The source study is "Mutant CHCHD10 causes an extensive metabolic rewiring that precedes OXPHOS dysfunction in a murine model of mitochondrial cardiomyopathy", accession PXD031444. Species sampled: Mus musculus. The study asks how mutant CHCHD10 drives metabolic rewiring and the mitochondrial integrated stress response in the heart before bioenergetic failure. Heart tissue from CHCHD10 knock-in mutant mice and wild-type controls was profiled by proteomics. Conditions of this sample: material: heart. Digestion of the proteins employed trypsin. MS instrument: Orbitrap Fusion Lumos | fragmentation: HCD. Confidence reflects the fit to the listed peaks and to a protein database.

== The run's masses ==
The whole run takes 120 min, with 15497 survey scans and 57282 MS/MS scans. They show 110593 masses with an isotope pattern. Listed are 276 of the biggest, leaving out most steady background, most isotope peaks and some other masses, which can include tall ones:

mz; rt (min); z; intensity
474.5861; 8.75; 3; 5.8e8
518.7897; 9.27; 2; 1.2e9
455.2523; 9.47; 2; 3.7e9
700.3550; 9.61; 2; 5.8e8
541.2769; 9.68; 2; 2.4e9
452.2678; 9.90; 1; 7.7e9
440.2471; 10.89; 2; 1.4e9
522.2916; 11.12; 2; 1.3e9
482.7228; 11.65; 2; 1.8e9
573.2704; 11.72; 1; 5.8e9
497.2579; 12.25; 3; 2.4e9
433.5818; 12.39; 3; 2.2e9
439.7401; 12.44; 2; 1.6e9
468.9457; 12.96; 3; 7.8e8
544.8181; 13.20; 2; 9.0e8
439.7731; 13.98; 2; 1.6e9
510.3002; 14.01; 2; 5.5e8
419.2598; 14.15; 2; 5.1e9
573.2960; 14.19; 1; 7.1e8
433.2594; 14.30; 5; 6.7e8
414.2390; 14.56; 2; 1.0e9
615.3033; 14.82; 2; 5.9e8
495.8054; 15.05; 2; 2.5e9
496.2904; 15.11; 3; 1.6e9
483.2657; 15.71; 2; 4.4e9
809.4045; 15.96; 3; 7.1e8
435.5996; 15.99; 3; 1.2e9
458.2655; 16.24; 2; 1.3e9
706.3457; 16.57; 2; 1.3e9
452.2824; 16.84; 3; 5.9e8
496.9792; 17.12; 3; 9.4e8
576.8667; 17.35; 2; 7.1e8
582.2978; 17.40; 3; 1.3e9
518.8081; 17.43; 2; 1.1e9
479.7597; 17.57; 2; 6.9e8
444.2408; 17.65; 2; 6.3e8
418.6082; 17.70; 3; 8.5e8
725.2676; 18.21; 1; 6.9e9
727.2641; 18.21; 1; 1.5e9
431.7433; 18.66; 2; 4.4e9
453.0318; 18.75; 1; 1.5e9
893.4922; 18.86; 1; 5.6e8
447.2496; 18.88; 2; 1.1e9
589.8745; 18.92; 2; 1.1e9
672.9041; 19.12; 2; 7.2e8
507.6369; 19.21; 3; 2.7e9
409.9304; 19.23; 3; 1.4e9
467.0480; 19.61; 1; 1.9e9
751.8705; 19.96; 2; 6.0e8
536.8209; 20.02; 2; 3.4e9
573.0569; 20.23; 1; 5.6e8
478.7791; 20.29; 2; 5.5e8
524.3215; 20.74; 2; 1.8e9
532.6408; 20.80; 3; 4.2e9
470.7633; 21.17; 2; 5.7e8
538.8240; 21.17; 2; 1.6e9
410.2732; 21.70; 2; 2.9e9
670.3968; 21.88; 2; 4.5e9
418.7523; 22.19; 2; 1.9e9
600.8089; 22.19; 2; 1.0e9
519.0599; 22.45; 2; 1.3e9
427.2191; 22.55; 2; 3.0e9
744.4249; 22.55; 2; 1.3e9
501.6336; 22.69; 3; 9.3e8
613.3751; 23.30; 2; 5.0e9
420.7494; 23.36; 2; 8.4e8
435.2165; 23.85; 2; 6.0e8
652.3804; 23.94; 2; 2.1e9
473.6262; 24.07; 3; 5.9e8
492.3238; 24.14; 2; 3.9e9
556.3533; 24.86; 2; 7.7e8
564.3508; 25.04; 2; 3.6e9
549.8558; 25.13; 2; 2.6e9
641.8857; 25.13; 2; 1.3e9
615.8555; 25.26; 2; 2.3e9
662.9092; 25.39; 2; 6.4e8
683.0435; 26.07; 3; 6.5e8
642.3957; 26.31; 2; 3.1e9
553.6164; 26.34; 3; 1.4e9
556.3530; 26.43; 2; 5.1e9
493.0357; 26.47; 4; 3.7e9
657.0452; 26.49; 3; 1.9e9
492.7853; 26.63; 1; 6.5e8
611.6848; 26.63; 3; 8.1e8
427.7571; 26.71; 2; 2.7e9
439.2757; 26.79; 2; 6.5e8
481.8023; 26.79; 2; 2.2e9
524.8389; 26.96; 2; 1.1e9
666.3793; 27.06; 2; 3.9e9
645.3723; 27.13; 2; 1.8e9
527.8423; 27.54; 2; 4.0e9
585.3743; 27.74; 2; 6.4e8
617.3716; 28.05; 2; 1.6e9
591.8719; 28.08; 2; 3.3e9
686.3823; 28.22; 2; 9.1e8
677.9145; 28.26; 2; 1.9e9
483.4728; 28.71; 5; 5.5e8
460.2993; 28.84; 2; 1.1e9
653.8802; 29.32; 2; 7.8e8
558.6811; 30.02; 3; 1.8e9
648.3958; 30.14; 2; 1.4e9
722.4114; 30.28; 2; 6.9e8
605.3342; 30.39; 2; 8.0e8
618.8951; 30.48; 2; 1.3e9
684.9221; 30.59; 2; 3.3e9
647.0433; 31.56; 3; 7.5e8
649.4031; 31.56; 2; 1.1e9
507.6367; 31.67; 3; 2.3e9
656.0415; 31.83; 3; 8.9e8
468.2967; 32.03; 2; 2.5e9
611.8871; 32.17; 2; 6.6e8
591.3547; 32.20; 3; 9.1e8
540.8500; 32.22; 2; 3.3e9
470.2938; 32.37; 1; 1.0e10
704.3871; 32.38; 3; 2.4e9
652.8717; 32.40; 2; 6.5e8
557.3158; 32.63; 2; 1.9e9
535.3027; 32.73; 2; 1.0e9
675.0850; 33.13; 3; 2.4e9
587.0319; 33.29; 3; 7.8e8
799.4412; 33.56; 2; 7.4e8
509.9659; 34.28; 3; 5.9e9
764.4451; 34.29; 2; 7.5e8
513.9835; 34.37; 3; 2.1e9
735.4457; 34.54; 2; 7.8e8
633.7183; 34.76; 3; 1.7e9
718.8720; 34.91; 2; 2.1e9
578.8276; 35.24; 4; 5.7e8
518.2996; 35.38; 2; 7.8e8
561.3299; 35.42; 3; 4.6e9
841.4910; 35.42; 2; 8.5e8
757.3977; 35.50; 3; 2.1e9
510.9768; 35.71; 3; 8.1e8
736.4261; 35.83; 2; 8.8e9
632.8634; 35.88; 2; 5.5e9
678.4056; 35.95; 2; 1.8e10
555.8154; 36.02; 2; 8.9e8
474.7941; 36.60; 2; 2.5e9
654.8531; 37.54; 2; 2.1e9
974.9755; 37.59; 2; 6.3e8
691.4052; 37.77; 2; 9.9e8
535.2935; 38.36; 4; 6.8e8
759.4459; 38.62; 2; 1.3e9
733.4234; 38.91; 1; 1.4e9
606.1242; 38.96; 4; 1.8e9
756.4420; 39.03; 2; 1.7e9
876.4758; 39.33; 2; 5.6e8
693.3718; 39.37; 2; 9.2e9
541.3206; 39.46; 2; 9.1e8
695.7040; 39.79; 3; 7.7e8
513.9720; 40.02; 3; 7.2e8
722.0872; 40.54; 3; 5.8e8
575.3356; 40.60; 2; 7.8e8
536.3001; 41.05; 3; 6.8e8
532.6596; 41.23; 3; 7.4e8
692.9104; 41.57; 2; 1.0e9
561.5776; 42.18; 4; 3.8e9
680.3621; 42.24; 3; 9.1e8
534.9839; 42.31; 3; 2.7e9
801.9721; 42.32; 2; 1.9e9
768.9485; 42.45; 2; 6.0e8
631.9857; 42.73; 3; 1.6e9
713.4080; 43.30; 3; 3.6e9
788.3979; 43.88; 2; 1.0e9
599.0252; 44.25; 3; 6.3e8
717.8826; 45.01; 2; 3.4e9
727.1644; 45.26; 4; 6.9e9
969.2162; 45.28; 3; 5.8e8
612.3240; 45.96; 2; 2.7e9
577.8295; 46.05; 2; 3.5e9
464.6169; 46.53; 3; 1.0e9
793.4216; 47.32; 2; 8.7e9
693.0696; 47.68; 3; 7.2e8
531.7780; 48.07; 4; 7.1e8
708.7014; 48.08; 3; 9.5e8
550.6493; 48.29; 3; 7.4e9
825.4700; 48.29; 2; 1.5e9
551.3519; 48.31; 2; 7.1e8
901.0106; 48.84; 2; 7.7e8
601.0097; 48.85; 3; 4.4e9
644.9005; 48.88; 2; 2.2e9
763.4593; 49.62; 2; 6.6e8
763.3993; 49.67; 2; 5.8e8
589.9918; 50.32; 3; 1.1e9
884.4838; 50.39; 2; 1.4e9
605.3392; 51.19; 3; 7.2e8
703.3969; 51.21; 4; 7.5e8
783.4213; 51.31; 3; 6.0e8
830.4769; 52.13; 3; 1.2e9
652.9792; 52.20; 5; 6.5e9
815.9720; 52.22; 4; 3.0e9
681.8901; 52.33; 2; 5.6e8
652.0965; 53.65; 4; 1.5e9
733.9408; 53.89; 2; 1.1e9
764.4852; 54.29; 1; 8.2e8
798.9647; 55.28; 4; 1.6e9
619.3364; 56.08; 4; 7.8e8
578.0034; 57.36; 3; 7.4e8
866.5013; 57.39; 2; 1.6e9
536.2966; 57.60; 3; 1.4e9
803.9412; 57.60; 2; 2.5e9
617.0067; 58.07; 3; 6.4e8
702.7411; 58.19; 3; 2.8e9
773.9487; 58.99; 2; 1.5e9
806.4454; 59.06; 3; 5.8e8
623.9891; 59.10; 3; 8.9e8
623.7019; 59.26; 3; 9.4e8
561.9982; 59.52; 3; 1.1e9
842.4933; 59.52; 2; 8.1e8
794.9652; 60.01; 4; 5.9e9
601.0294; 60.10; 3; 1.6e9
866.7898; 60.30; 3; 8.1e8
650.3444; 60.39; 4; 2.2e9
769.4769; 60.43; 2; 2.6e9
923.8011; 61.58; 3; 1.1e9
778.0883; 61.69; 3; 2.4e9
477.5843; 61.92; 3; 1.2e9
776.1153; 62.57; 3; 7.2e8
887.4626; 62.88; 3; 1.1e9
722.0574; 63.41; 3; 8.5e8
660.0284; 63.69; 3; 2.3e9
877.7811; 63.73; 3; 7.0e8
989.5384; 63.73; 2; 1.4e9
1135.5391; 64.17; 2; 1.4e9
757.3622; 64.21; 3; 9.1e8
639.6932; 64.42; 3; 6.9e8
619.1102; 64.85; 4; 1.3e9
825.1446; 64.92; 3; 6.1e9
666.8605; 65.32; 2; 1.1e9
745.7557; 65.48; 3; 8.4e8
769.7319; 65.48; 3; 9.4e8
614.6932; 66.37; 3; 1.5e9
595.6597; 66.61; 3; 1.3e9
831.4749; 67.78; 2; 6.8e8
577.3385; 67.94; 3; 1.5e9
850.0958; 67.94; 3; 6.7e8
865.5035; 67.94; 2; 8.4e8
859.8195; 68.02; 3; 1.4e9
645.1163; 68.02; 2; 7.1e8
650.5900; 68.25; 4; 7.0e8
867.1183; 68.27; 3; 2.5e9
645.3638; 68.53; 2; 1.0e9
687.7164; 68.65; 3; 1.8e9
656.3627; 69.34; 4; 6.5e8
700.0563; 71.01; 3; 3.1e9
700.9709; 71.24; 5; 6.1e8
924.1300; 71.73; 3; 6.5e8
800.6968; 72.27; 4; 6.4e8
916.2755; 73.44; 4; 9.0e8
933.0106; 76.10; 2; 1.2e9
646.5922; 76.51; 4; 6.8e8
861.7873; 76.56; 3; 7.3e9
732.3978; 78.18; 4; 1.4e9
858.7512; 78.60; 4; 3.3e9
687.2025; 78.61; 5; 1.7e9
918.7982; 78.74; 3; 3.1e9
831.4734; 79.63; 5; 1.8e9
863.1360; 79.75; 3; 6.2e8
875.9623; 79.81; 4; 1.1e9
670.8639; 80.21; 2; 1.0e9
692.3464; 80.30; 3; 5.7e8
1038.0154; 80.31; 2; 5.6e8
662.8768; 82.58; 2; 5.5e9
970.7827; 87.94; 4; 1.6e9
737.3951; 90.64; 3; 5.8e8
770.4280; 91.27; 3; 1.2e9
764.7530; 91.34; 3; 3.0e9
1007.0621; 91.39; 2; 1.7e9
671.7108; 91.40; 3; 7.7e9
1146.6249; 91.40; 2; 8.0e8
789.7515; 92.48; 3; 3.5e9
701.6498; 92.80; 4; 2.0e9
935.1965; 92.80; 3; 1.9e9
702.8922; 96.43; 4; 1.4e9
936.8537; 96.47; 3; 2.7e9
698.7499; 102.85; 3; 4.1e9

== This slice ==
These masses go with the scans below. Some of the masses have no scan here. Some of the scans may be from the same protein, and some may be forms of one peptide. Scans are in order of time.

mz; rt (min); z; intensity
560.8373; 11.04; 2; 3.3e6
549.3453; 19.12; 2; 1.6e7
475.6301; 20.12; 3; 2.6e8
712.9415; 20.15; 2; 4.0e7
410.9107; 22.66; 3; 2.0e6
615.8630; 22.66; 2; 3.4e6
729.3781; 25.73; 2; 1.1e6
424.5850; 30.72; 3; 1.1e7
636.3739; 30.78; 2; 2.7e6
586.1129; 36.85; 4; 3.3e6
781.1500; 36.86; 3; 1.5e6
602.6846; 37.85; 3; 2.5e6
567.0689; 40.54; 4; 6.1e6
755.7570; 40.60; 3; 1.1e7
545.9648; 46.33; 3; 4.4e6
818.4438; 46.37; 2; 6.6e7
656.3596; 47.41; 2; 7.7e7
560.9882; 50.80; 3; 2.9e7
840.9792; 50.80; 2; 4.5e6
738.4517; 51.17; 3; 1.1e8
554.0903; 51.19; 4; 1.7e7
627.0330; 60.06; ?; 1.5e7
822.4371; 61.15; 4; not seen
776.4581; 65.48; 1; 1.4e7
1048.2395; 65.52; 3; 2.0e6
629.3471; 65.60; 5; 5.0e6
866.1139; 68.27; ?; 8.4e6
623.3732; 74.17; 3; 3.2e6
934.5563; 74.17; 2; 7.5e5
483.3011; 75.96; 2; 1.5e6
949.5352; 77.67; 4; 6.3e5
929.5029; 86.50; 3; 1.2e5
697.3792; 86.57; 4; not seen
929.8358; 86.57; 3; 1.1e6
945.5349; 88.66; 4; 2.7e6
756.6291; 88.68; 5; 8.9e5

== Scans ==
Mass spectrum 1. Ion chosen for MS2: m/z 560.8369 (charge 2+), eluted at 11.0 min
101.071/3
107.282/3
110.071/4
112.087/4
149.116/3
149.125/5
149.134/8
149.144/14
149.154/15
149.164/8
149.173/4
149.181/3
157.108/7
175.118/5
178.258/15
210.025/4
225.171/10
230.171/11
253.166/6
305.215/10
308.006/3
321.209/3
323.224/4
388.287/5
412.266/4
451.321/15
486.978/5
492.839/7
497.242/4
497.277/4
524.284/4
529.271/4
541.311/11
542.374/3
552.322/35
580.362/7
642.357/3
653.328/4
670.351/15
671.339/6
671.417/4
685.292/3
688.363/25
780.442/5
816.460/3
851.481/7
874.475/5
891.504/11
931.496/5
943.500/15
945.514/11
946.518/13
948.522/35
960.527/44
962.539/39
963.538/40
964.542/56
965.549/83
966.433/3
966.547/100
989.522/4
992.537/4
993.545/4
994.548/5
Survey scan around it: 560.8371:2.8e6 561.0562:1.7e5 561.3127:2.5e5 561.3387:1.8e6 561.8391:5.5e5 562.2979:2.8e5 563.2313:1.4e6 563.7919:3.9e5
Peak labels: immonium R-NH3 at 112.087, b2-NH3 at 253.166, whole tag at 305.215, b4 at 412.266, y1 at 451.321, b5-NH3 at 524.284, b5 at 541.311, precursor-NH3++ at 552.322, y2 at 580.362, a6 at 642.357, b6-NH3 at 653.328, b6 at 670.351, y4 at 780.442, y5 at 851.481
Best hit: RIAAEEK(tmtpro)
Chance of being right: 0.70

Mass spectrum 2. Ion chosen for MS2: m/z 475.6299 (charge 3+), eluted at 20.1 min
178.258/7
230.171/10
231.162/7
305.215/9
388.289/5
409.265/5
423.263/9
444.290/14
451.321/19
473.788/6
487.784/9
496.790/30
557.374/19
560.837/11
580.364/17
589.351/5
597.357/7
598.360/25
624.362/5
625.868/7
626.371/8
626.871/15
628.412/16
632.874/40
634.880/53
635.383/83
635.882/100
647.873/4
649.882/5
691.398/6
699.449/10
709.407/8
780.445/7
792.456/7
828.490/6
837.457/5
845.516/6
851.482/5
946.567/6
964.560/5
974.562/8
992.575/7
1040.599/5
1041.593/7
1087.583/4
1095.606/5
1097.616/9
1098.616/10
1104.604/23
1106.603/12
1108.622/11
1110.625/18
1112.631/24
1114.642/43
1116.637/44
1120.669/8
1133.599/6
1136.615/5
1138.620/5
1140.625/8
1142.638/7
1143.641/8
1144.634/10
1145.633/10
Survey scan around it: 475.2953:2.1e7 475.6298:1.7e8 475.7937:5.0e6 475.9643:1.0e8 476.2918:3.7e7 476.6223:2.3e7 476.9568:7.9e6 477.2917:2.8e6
Peak labels: b1++ at 231.162, whole tag at 305.215, b5++ at 423.263, y1 at 451.321, b6++ at 487.784, b2-NH3 at 557.374, y2 at 580.364, b3-NH3 at 628.412, y3-H2O at 691.398, b4-NH3 at 699.449, y3 at 709.407, y4 at 780.445, b5-NH3 at 828.490, b5 at 845.516, y5 at 851.482, a6 at 946.567, y6 at 964.560, b6 at 974.562
Best hit: (tmtpro)-RIAAEEK(tmtpro)
Chance of being right: 0.90
Other contenders: (tmtpro)-RLAAEEK(tmtpro) (0.10)

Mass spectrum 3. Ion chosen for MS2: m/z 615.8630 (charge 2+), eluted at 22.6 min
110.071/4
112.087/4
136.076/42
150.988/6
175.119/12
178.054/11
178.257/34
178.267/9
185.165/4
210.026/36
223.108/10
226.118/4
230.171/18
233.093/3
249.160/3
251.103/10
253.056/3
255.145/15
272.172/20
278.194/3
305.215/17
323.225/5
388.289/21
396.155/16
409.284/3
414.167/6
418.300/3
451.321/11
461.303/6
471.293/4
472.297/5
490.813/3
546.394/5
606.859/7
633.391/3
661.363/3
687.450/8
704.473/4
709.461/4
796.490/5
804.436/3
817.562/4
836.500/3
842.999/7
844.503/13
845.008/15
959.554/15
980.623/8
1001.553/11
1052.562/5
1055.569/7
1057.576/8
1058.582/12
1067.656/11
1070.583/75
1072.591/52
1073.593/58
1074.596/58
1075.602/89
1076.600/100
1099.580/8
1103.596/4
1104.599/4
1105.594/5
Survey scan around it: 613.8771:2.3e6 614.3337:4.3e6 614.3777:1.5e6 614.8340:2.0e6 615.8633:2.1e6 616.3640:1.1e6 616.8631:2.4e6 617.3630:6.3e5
Peak labels: immonium R-NH3 at 112.087, immonium Y at 136.076, y1 at 175.119, a2 at 223.108, b2-H2O at 233.093, b2 at 251.103, y2-NH3 at 255.145, y2 at 272.172, whole tag at 305.215, b3-H2O at 396.155, y4++ at 409.284, b3 at 414.167, y5++ at 490.813, precursor-H2O++ at 606.859, y3-NH3 at 687.450, y3 at 704.473, internal YLK(tmtpro) at 709.461, internal SYLK(tmtpro) at 796.490, y4 at 817.562, b5 at 959.554, y5 at 980.623, y6 at 1067.656
Best hit: YSYLK(tmtpro)PR
Chance of being right: 0.99

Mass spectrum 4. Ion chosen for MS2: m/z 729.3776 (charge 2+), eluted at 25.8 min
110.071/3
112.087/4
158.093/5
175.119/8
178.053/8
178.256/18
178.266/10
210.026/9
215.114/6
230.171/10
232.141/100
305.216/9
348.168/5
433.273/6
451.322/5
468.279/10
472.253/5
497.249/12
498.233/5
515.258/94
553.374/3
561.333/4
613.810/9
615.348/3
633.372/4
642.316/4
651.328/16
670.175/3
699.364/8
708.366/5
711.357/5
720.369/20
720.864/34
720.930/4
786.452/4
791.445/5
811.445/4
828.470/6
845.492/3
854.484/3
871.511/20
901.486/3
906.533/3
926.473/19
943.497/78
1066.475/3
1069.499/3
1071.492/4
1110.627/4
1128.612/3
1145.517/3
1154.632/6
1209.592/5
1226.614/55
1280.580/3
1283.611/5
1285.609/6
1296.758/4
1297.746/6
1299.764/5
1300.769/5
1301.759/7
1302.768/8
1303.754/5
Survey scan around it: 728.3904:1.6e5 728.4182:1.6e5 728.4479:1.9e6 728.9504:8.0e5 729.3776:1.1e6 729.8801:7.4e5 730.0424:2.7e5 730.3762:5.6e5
Peak labels: immonium R-NH3 at 112.087, y1-NH3 at 158.093, y1 at 175.119, y2-NH3 at 215.114, y2 at 232.141, whole tag at 305.216, b1 at 468.279, b5++ at 472.253, y5-H2O at 497.249, y5-NH3 at 498.233, y5 at 515.258, b8++ at 613.810, b2 at 615.348, b9++ at 642.316, precursor-H2O++ at 720.369, precursor-NH3++ at 720.864, b4-NH3 at 811.445, b4 at 828.470, b5-NH3 at 926.473, b5 at 943.497, b8-NH3 at 1209.592, b8 at 1226.614
Best hit: (tmtpro)-YFGRDPADGR
Chance of being right: 0.99

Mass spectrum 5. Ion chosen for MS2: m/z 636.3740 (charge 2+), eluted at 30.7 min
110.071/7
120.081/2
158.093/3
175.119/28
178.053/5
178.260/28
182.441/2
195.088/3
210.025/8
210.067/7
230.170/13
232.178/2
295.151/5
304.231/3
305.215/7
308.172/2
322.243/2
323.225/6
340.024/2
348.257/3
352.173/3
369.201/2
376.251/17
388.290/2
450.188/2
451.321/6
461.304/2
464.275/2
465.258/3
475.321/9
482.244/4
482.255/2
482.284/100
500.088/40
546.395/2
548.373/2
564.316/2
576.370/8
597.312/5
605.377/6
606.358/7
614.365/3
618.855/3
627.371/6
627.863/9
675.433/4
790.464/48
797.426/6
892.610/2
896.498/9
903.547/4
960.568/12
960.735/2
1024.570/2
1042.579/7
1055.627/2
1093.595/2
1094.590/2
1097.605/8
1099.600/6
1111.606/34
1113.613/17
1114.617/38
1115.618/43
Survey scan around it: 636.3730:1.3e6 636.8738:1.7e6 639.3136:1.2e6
Peak labels: immonium H at 110.071, y1-NH3 at 158.093, y1 at 175.119, internal GH at 195.088, y2-NH3 at 295.151, whole tag at 305.215, internal LGH at 308.172, a1 at 348.257, y3-NH3 at 352.173, y3 at 369.201, b1 at 376.251, y4-H2O at 464.275, y4-NH3 at 465.258, b2 at 475.321, y4 at 482.284, a3 at 548.373, b3 at 576.370, y5 at 597.312, precursor-H2O++ at 627.371, precursor-NH3++ at 627.863, b4 at 675.433, b5 at 790.464, y7 at 797.426, y8 at 896.498, b6 at 903.547, b7 at 960.568
Best hit: (tmtpro)-AVTVDLGHR
Chance of being right: 0.99

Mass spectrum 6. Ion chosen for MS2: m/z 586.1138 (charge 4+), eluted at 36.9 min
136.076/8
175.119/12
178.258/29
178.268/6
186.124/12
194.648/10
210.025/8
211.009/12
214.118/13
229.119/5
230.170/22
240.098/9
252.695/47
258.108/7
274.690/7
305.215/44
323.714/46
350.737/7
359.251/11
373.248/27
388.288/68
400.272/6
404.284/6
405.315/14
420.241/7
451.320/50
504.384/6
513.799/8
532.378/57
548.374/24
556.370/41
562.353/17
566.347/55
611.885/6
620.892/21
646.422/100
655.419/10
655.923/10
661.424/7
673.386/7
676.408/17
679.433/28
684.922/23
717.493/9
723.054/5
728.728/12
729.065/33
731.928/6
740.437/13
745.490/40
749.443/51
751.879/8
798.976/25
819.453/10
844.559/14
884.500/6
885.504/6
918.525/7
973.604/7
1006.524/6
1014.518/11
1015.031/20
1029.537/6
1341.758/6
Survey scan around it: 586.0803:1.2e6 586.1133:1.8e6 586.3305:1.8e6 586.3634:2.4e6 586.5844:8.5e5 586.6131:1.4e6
Peak labels: internal VN-CO at 186.124, internal VN at 214.118, internal VE at 229.119, internal EQ-H2O at 240.098, internal EQ at 258.108, whole tag at 305.215, b3++ at 323.714, b4++ at 373.248, a1 at 405.315, y1 at 451.320, a2 at 504.384, b2 at 532.378, y4++ at 556.370, internal EK(tmtpro) at 562.353, y2 at 566.347, y5-H2O++ at 611.885, y5++ at 620.892, b3 at 646.422, y3-H2O at 661.424, y6-NH3++ at 676.408, y3 at 679.433, y6++ at 684.922, a4 at 717.493, y7-H2O++ at 740.437, b4 at 745.490, y7++ at 749.443, y8++ at 798.976, internal EQEK(tmtpro) at 819.453, b5 at 844.559, b6 at 973.604
Best hit: K(tmtpro)VNVVEQEK(tmtpro)IDK(tmtpro)
Chance of being right: 0.99

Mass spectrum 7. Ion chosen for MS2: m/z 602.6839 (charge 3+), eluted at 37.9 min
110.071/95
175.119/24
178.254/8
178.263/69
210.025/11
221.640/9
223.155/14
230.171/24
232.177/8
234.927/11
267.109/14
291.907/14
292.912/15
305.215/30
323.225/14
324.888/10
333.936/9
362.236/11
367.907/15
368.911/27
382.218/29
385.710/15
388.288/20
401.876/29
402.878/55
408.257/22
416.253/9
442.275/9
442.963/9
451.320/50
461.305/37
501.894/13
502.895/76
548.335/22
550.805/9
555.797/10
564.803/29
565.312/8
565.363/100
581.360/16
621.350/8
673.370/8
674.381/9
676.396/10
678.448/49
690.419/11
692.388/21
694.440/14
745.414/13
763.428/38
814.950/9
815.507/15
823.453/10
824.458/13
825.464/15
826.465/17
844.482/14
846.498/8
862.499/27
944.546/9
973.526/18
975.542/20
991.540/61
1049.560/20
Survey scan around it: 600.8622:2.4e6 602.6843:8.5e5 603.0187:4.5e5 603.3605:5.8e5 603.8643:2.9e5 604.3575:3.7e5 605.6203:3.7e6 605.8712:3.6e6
Peak labels: none
Best hit: not identified

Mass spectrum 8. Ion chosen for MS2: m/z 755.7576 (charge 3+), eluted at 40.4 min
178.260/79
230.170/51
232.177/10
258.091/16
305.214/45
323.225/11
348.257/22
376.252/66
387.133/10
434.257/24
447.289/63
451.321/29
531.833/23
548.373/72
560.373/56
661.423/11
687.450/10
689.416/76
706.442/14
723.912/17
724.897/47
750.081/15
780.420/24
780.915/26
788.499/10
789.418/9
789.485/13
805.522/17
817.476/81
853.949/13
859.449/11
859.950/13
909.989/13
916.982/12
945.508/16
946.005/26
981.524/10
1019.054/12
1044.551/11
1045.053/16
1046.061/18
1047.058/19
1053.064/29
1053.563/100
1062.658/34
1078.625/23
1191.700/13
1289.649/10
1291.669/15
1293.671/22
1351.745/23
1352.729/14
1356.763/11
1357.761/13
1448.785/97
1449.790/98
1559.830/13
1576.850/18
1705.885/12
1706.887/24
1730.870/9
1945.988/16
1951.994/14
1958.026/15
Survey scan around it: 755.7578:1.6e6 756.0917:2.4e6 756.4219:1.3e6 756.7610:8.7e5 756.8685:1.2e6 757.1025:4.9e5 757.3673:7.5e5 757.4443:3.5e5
Peak labels: internal PC(cam) at 258.091, whole tag at 305.214, a1 at 348.257, b1 at 376.252, internal PC(cam)E at 387.133, b2 at 447.289, y1 at 451.321, y7++ at 531.833, y2 at 548.373, b3 at 560.373, a4 at 661.423, y3-NH3 at 687.450, b4 at 689.416, y10++ at 724.897, precursor-NH3+++ at 750.081, y11-NH3++ at 780.420, y11-NH3++ 13C at 780.915, y4-NH3 at 788.499, a5 at 789.485, y4 at 805.522, b5 at 817.476, b13++ at 859.449, b13++ 13C at 859.950, y13++ at 909.989, y14++ at 945.508, y14++ 13C at 946.005, y7 at 1062.658, y8 at 1191.700, y9 at 1351.745, y10 at 1448.785, y10 13C at 1449.790, y11-NH3 at 1559.830, y11 at 1576.850, y12 at 1705.885
Best hit: (tmtpro)-AALEQPC(cam)EGSLTRPK(tmtpro)
Chance of being right: 0.99

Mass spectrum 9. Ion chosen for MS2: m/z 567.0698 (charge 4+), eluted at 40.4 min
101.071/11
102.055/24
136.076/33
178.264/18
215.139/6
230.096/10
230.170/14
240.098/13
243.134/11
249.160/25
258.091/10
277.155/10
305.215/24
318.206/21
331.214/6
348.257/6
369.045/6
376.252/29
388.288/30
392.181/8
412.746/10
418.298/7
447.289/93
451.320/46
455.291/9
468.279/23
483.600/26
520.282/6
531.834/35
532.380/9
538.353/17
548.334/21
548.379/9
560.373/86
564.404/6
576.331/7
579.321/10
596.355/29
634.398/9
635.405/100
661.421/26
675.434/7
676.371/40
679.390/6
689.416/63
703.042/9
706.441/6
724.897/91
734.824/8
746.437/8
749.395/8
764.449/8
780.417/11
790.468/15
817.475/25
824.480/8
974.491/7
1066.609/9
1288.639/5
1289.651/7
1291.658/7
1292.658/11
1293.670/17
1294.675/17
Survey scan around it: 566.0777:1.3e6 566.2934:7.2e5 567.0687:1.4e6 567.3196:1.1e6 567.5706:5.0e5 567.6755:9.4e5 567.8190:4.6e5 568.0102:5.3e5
The same neutral mass as scan 8, at another charge and at about the same time. The peaks in common include scan 8's b2, b3, b4, b5, y1, y2, y7++ and y10++.
Peak labels: immonium Q at 101.071, immonium E at 102.055, internal LT at 215.139, internal PC(cam)-CO at 230.096, internal LE at 243.134, internal PC(cam) at 258.091, whole tag at 305.215, a1 at 348.257, b1 at 376.252, b2 at 447.289, y1 at 451.320, y10+++ at 483.600, y7++ at 531.834, a3 at 532.380, y2 at 548.379, b3 at 560.373, y8++ at 596.355, a4 at 661.421, y9++ at 676.371, b4 at 689.416, y10++ at 724.897, y11-NH3++ at 780.417, b5 at 817.475
Best hit: (tmtpro)-AALEQPC(cam)EGSLTRPK(tmtpro)
Chance of being right: 0.99

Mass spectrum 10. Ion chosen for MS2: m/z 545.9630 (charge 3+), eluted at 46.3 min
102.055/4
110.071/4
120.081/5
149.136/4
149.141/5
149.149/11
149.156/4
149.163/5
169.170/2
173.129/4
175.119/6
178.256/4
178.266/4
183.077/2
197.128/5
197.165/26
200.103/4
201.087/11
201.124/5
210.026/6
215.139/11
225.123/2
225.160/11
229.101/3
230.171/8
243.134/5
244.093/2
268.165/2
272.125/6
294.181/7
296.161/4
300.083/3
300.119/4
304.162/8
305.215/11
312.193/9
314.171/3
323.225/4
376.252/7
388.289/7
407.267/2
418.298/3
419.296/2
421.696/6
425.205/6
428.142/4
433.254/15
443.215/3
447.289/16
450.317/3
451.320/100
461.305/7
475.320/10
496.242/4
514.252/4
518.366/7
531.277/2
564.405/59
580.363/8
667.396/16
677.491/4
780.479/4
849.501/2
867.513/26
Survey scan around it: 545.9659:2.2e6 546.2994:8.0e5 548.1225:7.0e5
Peak labels: a1 at 102.055, a2 at 215.139, b2-H2O at 225.123, b2 at 243.134, internal AEA at 272.125, b3-H2O at 296.161, whole tag at 305.215, b3 at 314.171, b4-H2O at 425.205, b4 at 443.215, y1 at 451.320, b5-H2O at 496.242, b5 at 514.252, y2 at 564.405, y3 at 677.491
Best hit: ELAEAQDDSILK(tmtpro)
Chance of being right: 0.99

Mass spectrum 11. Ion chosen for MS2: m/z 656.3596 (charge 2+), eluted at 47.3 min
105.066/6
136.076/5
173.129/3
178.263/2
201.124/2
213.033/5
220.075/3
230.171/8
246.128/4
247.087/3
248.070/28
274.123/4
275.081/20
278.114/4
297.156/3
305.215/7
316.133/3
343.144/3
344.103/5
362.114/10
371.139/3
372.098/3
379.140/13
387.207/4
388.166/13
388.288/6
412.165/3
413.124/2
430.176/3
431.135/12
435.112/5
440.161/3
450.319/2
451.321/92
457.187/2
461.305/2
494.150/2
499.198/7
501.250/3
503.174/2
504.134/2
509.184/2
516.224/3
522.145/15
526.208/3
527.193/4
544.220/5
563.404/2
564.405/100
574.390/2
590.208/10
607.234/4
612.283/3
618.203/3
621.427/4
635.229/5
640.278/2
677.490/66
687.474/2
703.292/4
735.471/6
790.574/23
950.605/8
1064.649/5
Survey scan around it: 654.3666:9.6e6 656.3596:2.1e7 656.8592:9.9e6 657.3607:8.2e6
Peak labels: a2 at 220.075, internal C(cam)L-CO at 246.128, internal C(cam)N-CO at 247.087, b2 at 248.070, internal C(cam)L at 274.123, internal C(cam)N at 275.081, whole tag at 305.215, b3-H2O at 344.103, b3 at 362.114, internal C(cam)LL at 387.207, internal NC(cam)L at 388.166, internal C(cam)NC(cam) at 435.112, y1 at 451.321, a4 at 494.150, internal NC(cam)LL at 501.250, b4-H2O at 504.134, b4 at 522.145, y2 at 564.405, a5 at 607.234, b5-NH3 at 618.203, b5 at 635.229, y3 at 677.490, y4 at 790.574, y5 at 950.605, y6 at 1064.649
Best hit: SC(cam)NC(cam)LLLK(tmtpro)
Chance of being right: 0.99

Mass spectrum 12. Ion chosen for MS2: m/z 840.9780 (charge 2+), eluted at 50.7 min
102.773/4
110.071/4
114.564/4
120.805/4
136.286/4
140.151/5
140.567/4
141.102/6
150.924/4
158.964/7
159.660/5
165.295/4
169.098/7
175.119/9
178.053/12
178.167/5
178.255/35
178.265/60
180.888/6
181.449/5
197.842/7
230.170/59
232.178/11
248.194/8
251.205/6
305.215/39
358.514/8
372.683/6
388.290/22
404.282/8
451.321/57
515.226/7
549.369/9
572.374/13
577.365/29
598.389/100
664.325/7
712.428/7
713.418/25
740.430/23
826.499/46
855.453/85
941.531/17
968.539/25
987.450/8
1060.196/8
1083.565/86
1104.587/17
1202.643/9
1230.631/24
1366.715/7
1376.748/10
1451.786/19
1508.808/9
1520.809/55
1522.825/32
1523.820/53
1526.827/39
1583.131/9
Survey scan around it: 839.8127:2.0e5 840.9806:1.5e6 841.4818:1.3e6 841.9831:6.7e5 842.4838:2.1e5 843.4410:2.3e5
Peak labels: whole tag at 305.215, y1 at 451.321, a3 at 549.369, b3 at 577.365, y2 at 598.389, a4 at 712.428, y3 at 713.418, b4 at 740.430, y4 at 826.499, b5 at 855.453, y5 at 941.531, b6 at 968.539, b7 at 1083.565, y6 at 1104.587, a8 at 1202.643, b8 at 1230.631
Best hit: SGK(tmtpro)YDLDFK(tmtpro)
Chance of being right: 0.99

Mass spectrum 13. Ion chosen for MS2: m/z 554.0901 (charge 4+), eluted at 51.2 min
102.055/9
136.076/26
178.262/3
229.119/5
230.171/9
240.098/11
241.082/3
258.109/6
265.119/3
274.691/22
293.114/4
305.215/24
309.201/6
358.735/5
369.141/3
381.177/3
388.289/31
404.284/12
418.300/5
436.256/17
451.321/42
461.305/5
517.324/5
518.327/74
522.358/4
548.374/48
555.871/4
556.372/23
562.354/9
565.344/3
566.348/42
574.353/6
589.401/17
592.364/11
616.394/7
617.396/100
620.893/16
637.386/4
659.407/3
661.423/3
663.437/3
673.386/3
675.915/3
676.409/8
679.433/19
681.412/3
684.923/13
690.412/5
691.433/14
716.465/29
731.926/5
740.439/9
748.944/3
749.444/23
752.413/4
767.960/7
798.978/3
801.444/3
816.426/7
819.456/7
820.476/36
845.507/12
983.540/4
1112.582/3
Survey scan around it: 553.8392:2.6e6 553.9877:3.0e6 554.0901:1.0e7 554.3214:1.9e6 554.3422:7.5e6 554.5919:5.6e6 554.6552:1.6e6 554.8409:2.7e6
Relative to scan 6, the neutral mass is about 128.09 Da lighter. Recurring here: scan 6's y1, y2, y3, y4++, y5++, y6++, y7++ and y8++. Moved by the same mass: that scan's b2 to 404.284 (b1 here), b3 to 518.327 (b2 here), b4 to 617.396 (b3 here), b5 to 716.465 (b4 here), b6 to 845.507 (b5 here).
Peak labels: immonium E at 102.055, internal VE at 229.119, internal EQ-H2O at 240.098, internal EQ at 258.109, whole tag at 305.215, b1 at 404.284, y1 at 451.321, b2 at 518.327, y4++ at 556.372, internal EK(tmtpro) at 562.354, y2 at 566.348, a3 at 589.401, b3 at 617.396, y5++ at 620.893, y3-H2O at 661.423, y6-H2O++ at 675.915, y6-NH3++ at 676.409, y3 at 679.433, y6++ at 684.923, internal QEK(tmtpro) at 690.412, b4 at 716.465, y7-H2O++ at 740.439, y7++ at 749.444, b8++ at 767.960, y8++ at 798.978, internal EQEK(tmtpro) at 819.456, b5 at 845.507
Best hit: (tmtpro)-VNVVEQEK(tmtpro)IDK(tmtpro)
Chance of being right: 0.99

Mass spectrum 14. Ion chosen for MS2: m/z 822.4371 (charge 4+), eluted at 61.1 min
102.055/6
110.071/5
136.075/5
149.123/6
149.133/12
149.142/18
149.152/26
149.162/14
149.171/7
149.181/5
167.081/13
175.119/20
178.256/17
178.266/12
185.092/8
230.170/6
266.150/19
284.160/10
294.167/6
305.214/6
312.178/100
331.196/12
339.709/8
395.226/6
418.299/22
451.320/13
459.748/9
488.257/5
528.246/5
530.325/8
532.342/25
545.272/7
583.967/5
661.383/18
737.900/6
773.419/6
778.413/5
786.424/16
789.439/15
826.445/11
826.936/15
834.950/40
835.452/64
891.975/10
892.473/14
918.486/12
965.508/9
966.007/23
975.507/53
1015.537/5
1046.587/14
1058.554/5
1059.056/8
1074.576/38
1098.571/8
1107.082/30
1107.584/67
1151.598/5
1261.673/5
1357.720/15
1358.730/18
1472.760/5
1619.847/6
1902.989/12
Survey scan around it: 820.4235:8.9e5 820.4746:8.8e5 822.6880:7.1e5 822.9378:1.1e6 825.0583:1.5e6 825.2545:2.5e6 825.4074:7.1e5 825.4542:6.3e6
Peak labels: immonium E at 102.055, immonium H at 110.071, internal PS-H2O at 167.081, y1 at 175.119, internal PS at 185.092, internal PPA at 266.150, internal VPS at 284.160, y2-H2O at 294.167, whole tag at 305.214, y2 at 312.178, b1 at 418.299, b2 at 532.342, internal PSVFN at 545.272, b3 at 661.383, y13++ at 737.900, y14++ at 786.424, b4 at 789.439, y15++ at 834.950, y15++ 13C at 835.452, y16++ at 891.975, y16++ 13C at 892.473, b5 at 918.486, y17++ at 965.508, b6 at 975.507, a7 at 1046.587, y19++ at 1058.554, y19++ 13C at 1059.056, b7 at 1074.576, y20-NH3++ at 1098.571, y20++ at 1107.082, y20++ 13C at 1107.584, b10 at 1357.720, b10 13C at 1358.730
Best hit: (tmtpro)-LNEQEGVPSVFNPPPARPLQVNTADHR
Chance of being right: 0.99

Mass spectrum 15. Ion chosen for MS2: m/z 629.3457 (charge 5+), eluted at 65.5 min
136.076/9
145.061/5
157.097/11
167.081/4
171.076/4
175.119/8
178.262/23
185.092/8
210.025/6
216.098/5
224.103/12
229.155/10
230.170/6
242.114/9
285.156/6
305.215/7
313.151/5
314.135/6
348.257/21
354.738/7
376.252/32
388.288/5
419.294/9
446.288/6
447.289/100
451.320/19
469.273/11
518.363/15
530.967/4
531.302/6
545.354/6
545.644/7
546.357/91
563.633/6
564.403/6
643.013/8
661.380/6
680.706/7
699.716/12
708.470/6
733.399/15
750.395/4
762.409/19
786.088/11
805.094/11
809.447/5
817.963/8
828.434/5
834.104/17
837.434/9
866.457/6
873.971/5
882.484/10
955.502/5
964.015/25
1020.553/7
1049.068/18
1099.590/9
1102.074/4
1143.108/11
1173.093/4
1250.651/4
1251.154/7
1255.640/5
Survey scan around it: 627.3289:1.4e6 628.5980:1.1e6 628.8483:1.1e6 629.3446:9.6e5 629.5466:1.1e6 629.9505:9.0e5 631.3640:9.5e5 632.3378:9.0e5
Peak labels: immonium Y at 136.076, internal SG at 145.061, internal PS-CO at 157.097, internal PS-H2O at 167.081, y1 at 175.119, internal PS at 185.092, internal SGA at 216.098, internal PSG-H2O at 224.103, internal PSG at 242.114, whole tag at 305.215, internal PSGA at 313.151, a1 at 348.257, y3++ at 354.738, b1 at 376.252, a2 at 419.294, b2 at 447.289, y5++ at 469.273, a3 at 518.363, y11+++ at 545.644, b3 at 546.357, y13+++ at 643.013, y8++ at 661.380, y14+++ at 680.706, y15+++ at 699.716, y3 at 708.470, y16+++ at 733.399, y17+++ at 762.409, y18+++ at 786.088, y19+++ at 805.094, y11-NH3++ at 809.447, y11++ at 817.963, y20+++ at 834.104, y21+++ at 866.457, y12-NH3++ at 873.971, y12++ at 882.484, y13-NH3++ at 955.502, y13++ at 964.015, y14++ at 1020.553, y15++ at 1049.068, y16++ at 1099.590, y17++ at 1143.108, y20++ at 1250.651, y20++ 13C at 1251.154
Best hit: (tmtpro)-AAVPSGASTGIYEALELRDNDK(tmtpro)TR
Chance of being right: 0.99

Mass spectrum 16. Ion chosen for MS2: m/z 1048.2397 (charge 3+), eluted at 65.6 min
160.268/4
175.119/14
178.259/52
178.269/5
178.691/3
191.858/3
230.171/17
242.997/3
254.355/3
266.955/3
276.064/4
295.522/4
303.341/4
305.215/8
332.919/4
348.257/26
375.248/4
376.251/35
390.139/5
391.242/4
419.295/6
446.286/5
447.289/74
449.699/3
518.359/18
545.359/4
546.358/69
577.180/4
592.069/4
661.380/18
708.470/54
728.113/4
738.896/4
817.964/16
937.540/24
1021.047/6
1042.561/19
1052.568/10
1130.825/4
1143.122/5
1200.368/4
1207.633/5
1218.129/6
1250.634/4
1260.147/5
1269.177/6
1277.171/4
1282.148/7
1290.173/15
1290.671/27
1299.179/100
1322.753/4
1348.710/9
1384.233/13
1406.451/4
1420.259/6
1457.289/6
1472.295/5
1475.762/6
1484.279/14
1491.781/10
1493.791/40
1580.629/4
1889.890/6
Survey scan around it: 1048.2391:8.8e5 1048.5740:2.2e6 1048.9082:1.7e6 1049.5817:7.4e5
The same neutral mass as scan 15, at another charge and at about the same time. Shared peaks include scan 15's b1, b2, b3, y1, y3, y8++ and y11++.
Peak labels: y1 at 175.119, whole tag at 305.215, a1 at 348.257, b1 at 376.251, a2 at 419.295, b2 at 447.289, a3 at 518.359, b3 at 546.358, y8++ at 661.380, y3 at 708.470, y11++ at 817.964, y5 at 937.540, precursor-NH3+++ at 1042.561, y6 at 1052.568, b21++ at 1218.129, y21-H2O++ at 1290.173, y21-NH3++ at 1290.671, y21++ at 1299.179, y22++ at 1348.710, y23++ at 1384.233
Best hit: (tmtpro)-AAVPSGASTGIYEALELRDNDK(tmtpro)TR
Chance of being right: 0.90

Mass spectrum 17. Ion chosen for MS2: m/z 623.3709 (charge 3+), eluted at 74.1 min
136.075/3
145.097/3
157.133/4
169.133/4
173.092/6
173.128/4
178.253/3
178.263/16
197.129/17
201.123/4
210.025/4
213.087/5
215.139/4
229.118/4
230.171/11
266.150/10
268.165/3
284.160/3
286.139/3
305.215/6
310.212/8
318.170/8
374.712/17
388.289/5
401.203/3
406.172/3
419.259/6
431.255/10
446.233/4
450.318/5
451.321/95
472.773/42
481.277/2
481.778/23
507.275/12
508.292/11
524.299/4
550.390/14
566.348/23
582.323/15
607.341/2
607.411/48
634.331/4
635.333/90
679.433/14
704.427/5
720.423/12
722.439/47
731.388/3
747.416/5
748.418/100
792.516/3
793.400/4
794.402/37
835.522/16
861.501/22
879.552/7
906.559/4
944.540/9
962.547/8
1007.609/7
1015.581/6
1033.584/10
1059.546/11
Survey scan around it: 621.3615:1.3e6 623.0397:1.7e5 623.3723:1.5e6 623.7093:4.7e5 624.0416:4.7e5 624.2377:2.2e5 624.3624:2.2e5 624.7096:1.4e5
Peak labels: internal TA-CO at 145.097, internal TA at 173.092, internal IT-H2O at 197.129, internal IN(deam)-CO at 201.123, internal IT at 215.139, internal IN(deam) at 229.118, internal IN(deam)G at 286.139, whole tag at 305.215, internal TAIN(deam) at 401.203, y1 at 451.321, b2 at 507.275, y2 at 550.390, a3 at 607.341, y3 at 607.411, b3 at 635.333, y4-H2O at 704.427, a4 at 720.423, y4 at 722.439, b4-NH3 at 731.388, b4 at 748.418, y5 at 835.522, b5 at 861.501, y6 at 906.559, b6-H2O at 944.540, b6 at 962.547, y7 at 1007.609, b7-H2O at 1015.581, b7 at 1033.584
Best hit: (tmtpro)-SDQIITAIN(deam)GVK(tmtpro)
Chance of being right: 0.99

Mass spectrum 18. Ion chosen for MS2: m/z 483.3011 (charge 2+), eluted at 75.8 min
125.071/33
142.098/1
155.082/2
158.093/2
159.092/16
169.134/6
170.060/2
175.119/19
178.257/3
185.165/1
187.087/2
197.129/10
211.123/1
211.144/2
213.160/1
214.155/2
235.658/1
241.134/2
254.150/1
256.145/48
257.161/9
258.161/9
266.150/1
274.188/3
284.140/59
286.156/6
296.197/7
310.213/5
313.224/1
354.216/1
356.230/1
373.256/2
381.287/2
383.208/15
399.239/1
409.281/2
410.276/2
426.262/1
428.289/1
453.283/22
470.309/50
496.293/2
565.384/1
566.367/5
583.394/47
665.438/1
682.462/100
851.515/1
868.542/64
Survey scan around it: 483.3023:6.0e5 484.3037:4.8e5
Peak labels: none
Best hit: no confident match

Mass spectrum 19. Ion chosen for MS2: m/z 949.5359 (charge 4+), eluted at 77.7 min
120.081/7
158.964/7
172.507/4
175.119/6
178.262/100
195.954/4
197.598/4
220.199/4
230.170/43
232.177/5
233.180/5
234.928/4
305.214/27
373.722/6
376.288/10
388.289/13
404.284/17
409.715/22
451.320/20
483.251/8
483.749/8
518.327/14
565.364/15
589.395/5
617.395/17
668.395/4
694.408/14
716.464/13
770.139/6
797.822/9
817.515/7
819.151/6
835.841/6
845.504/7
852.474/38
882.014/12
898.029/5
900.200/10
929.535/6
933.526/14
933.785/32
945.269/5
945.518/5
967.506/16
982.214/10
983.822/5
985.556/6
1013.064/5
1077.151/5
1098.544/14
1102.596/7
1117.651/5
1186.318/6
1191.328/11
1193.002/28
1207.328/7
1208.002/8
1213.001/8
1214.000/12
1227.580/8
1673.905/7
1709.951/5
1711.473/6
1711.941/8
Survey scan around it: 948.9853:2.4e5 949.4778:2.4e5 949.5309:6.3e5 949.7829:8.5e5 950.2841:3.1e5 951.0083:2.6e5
Against scan 13, the neutral mass is about 1581.78 Da heavier. Shared peaks include scan 13's b1, b2, b3, b4, b5 and y1.
Peak labels: whole tag at 305.214, a1 at 376.288, b1 at 404.284, y1 at 451.320, b2 at 518.327, y2 at 565.364, a3 at 589.395, b3 at 617.395, y3 at 694.408, b4 at 716.464, b12+++ at 770.139, a5 at 817.515, b13+++ at 819.151, b5 at 845.504, y5 at 852.474, b10++ at 882.014, precursor-NH3++++ at 945.269, precursor-NH3++++ 13C at 945.518, y6 at 967.506, y7 at 1098.544, y8 at 1227.580
Best hit: (tmtpro)-VNVVEQEK(tmtpro)IDK(tmtpro)LM(ox)IEMDGTENK(tmtpro)
Chance of being right: 0.98

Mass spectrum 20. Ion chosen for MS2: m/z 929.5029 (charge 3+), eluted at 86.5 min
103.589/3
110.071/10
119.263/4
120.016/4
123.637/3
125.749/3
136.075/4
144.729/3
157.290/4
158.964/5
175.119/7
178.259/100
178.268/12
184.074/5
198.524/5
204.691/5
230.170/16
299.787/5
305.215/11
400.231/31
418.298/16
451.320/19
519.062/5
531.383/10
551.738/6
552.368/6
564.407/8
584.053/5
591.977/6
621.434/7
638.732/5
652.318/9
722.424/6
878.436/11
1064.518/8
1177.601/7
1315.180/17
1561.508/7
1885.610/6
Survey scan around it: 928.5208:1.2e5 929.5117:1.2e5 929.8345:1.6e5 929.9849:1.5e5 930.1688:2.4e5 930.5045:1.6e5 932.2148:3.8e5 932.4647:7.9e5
Peak labels: immonium Y at 136.075, y1 at 175.119, whole tag at 305.215, y4 at 400.231, b1 at 418.298, b2 at 531.383, y8 at 878.436, y9 at 1064.518, b8 at 1177.601
Best hit: (tmtpro)-IIVDDDDSK(tmtpro)IWSLYDAGPR
Chance of being right: 0.90

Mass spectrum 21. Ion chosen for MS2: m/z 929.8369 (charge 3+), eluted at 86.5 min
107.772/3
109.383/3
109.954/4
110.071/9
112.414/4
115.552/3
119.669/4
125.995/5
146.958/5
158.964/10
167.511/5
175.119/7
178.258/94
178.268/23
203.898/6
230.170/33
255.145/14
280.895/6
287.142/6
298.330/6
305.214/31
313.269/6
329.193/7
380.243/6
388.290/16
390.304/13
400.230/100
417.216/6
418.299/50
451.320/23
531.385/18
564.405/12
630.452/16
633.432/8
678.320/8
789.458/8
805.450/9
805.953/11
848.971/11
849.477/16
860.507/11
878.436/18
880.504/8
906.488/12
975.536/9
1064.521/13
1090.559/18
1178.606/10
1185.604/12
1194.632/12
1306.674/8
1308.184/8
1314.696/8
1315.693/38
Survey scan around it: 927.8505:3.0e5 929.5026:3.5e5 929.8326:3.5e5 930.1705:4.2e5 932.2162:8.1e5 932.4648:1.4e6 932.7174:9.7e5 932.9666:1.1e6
Peak labels: y1 at 175.119, y2-NH3 at 255.145, whole tag at 305.214, y3 at 329.193, a1 at 390.304, y4 at 400.230, b1 at 418.299, b2 at 531.385, b3 at 630.452, y6 at 678.320, b9++ at 805.450, b9++ 13C at 805.953, y12++ at 848.971, y12++ 13C at 849.477, b5 at 860.507, y8 at 878.436, y13++ at 906.488, b6 at 975.536, y9 at 1064.521, b7 at 1090.559
Best hit: (tmtpro)-IIVDDDDSK(tmtpro)IWSLYDAGPR picked at isotope +1
Chance of being right: 0.99

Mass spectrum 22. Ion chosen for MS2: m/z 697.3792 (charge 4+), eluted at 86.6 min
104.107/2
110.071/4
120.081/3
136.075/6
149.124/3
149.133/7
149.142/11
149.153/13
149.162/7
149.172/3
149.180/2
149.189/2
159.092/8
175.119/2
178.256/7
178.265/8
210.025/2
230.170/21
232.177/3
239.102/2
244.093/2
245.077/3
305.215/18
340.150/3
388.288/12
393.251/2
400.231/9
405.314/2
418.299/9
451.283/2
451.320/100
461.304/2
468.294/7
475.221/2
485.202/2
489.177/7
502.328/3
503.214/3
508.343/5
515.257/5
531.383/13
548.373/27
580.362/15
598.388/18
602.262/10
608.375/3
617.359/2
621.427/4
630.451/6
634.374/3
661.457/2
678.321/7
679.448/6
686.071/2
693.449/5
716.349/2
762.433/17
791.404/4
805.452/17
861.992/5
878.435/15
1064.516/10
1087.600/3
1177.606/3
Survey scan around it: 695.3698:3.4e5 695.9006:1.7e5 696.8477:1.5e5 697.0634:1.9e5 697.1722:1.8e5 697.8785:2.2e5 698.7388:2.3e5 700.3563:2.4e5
The same neutral mass as scan 20, at another charge and at about the same time. Shared peaks include that scan's b1, b2, y1, y4, y8 and y9.
Peak labels: immonium Y at 136.075, immonium W at 159.092, y1 at 175.119, internal DAG at 244.093, whole tag at 305.215, y4 at 400.231, b1 at 418.299, y5 at 515.257, b2 at 531.383, b3 at 630.451, y6 at 678.321, y7 at 791.404, b9++ at 805.452, b10++ at 861.992, y8 at 878.435, y9 at 1064.516
Best hit: (tmtpro)-IIVDDDDSK(tmtpro)IWSLYDAGPR
Chance of being right: 0.99

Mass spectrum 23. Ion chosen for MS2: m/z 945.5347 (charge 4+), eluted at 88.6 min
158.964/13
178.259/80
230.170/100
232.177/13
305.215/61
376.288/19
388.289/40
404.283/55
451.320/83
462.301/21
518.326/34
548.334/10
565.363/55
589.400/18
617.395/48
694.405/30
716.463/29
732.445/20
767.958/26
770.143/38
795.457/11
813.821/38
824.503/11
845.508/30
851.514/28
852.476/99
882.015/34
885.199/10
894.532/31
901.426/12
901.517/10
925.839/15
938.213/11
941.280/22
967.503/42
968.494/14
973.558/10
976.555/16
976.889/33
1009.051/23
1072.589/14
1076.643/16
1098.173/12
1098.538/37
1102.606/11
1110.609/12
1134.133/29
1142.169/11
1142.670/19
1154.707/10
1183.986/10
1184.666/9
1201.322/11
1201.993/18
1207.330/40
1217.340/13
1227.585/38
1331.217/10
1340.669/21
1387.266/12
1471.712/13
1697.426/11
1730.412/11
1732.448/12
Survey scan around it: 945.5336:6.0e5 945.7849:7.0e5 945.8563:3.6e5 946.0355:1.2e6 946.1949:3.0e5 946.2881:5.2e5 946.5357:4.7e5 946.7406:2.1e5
Compared with scan 19, this peptide measures about 16.00 Da lighter. Recurring here: that scan's b12+++, y1, y2, y3, y5, y6, y7 and y8. Shifted by that mass, divided by the ion's charge: that scan's b13+++ to 813.821.
Peak labels: whole tag at 305.215, a1 at 376.288, b1 at 404.283, y1 at 451.320, b2 at 518.326, y2-NH3 at 548.334, y2 at 565.363, a3 at 589.400, b3 at 617.395, y3 at 694.405, b4 at 716.463, b11+++ at 732.445, b8++ at 767.958, b12+++ at 770.143, y4 at 795.457, b13+++ at 813.821, b9++ at 824.503, b5 at 845.508, b14+++ at 851.514, y5 at 852.476, b10++ at 882.015, b15+++ at 894.532, b16+++ at 938.213, precursor-NH3++++ at 941.280, y6 at 967.503, b6 at 973.558, b17+++ at 976.555, b17+++ 13C at 976.889, y12++ at 1009.051, b11++ at 1098.173, y7 at 1098.538, b7 at 1102.606, b12++ at 1154.707, y8 at 1227.585, y9 at 1340.669, y10 at 1471.712
Best hit: (tmtpro)-VNVVEQEK(tmtpro)IDK(tmtpro)LMIEMDGTENK(tmtpro)
Chance of being right: 0.99

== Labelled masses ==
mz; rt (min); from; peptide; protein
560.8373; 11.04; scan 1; RIAAEEK(tmtpro) (uncertain); Atp5me (or a close relative), if the peptide is right
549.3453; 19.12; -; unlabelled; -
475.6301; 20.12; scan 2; (tmtpro)-RIAAEEK(tmtpro); Atp5me (or a close relative)
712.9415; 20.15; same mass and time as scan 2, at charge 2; (tmtpro)-RIAAEEK(tmtpro); Atp5me (or a close relative)
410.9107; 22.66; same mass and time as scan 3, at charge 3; YSYLK(tmtpro)PR; Atp5me
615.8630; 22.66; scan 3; YSYLK(tmtpro)PR; Atp5me
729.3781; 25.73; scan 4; (tmtpro)-YFGRDPADGR; Pnpt1
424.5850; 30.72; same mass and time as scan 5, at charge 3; (tmtpro)-AVTVDLGHR; Pnpt1
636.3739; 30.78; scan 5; (tmtpro)-AVTVDLGHR; Pnpt1
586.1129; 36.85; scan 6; K(tmtpro)VNVVEQEK(tmtpro)IDK(tmtpro); Eno1
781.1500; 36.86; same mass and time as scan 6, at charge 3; K(tmtpro)VNVVEQEK(tmtpro)IDK(tmtpro); Eno1
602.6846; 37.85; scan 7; unlabelled; -
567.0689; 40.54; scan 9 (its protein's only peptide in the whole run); (tmtpro)-AALEQPC(cam)EGSLTRPK(tmtpro); Cplx2 (rests on one peptide)
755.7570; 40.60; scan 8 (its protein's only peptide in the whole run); (tmtpro)-AALEQPC(cam)EGSLTRPK(tmtpro); Cplx2 (rests on one peptide)
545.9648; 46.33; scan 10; ELAEAQDDSILK(tmtpro); Atp5me
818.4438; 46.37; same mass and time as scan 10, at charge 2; ELAEAQDDSILK(tmtpro); Atp5me
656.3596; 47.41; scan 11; SC(cam)NC(cam)LLLK(tmtpro); Eno1
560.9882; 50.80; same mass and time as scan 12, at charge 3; SGK(tmtpro)YDLDFK(tmtpro); Eno1
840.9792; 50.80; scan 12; SGK(tmtpro)YDLDFK(tmtpro); Eno1
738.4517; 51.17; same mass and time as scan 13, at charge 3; (tmtpro)-VNVVEQEK(tmtpro)IDK(tmtpro); Eno1
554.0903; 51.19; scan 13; (tmtpro)-VNVVEQEK(tmtpro)IDK(tmtpro); Eno1
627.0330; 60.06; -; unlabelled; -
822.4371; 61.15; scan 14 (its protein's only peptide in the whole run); (tmtpro)-LNEQEGVPSVFNPPPARPLQVNTADHR; Faf2 (rests on one peptide)
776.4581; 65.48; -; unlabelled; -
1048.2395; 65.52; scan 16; (tmtpro)-AAVPSGASTGIYEALELRDNDK(tmtpro)TR; Eno1
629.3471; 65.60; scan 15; (tmtpro)-AAVPSGASTGIYEALELRDNDK(tmtpro)TR; Eno1
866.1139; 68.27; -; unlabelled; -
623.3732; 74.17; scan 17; (tmtpro)-SDQIITAIN(deam)GVK(tmtpro); Pnpt1
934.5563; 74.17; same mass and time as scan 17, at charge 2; (tmtpro)-SDQIITAIN(deam)GVK(tmtpro); Pnpt1
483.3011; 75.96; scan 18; unlabelled; -
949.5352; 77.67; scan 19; (tmtpro)-VNVVEQEK(tmtpro)IDK(tmtpro)LM(ox)IEMDGTENK(tmtpro); Eno1
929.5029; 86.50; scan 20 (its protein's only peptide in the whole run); (tmtpro)-IIVDDDDSK(tmtpro)IWSLYDAGPR; Spg21 (rests on one peptide)
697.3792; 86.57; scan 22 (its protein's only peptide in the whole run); (tmtpro)-IIVDDDDSK(tmtpro)IWSLYDAGPR; Spg21 (rests on one peptide)
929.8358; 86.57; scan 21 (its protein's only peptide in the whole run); (tmtpro)-IIVDDDDSK(tmtpro)IWSLYDAGPR picked at isotope +1; Spg21 (rests on one peptide)
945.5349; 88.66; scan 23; (tmtpro)-VNVVEQEK(tmtpro)IDK(tmtpro)LMIEMDGTENK(tmtpro); Eno1
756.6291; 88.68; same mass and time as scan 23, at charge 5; (tmtpro)-VNVVEQEK(tmtpro)IDK(tmtpro)LMIEMDGTENK(tmtpro); Eno1

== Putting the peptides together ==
- Scans 2, 3 and 10: 3 peptides of ATP synthase F(0) complex subunit e, mitochondrial (Atp5me, Q06185). These scans cover residues 30-36, 42-48 and 60-71 of its 71 residues. 1 of the peptides could also come from a close relative. Scan 1 may belong here too.
- Scans 4, 5 and 17: 3 peptides of Polyribonucleotide nucleotidyltransferase 1, mitochondrial (Pnpt1, Q8K1R3). These scans cover residues 46-54, 408-419 and 735-744 of its 783 residues.
- Scans 6, 11, 12, 13, 15, 16, 19 and 23: 6 peptides of Alpha-enolase (Eno1, P17182). These scans cover residues 33-56, 81-103, 254-262 and 336-343 of its 434 residues.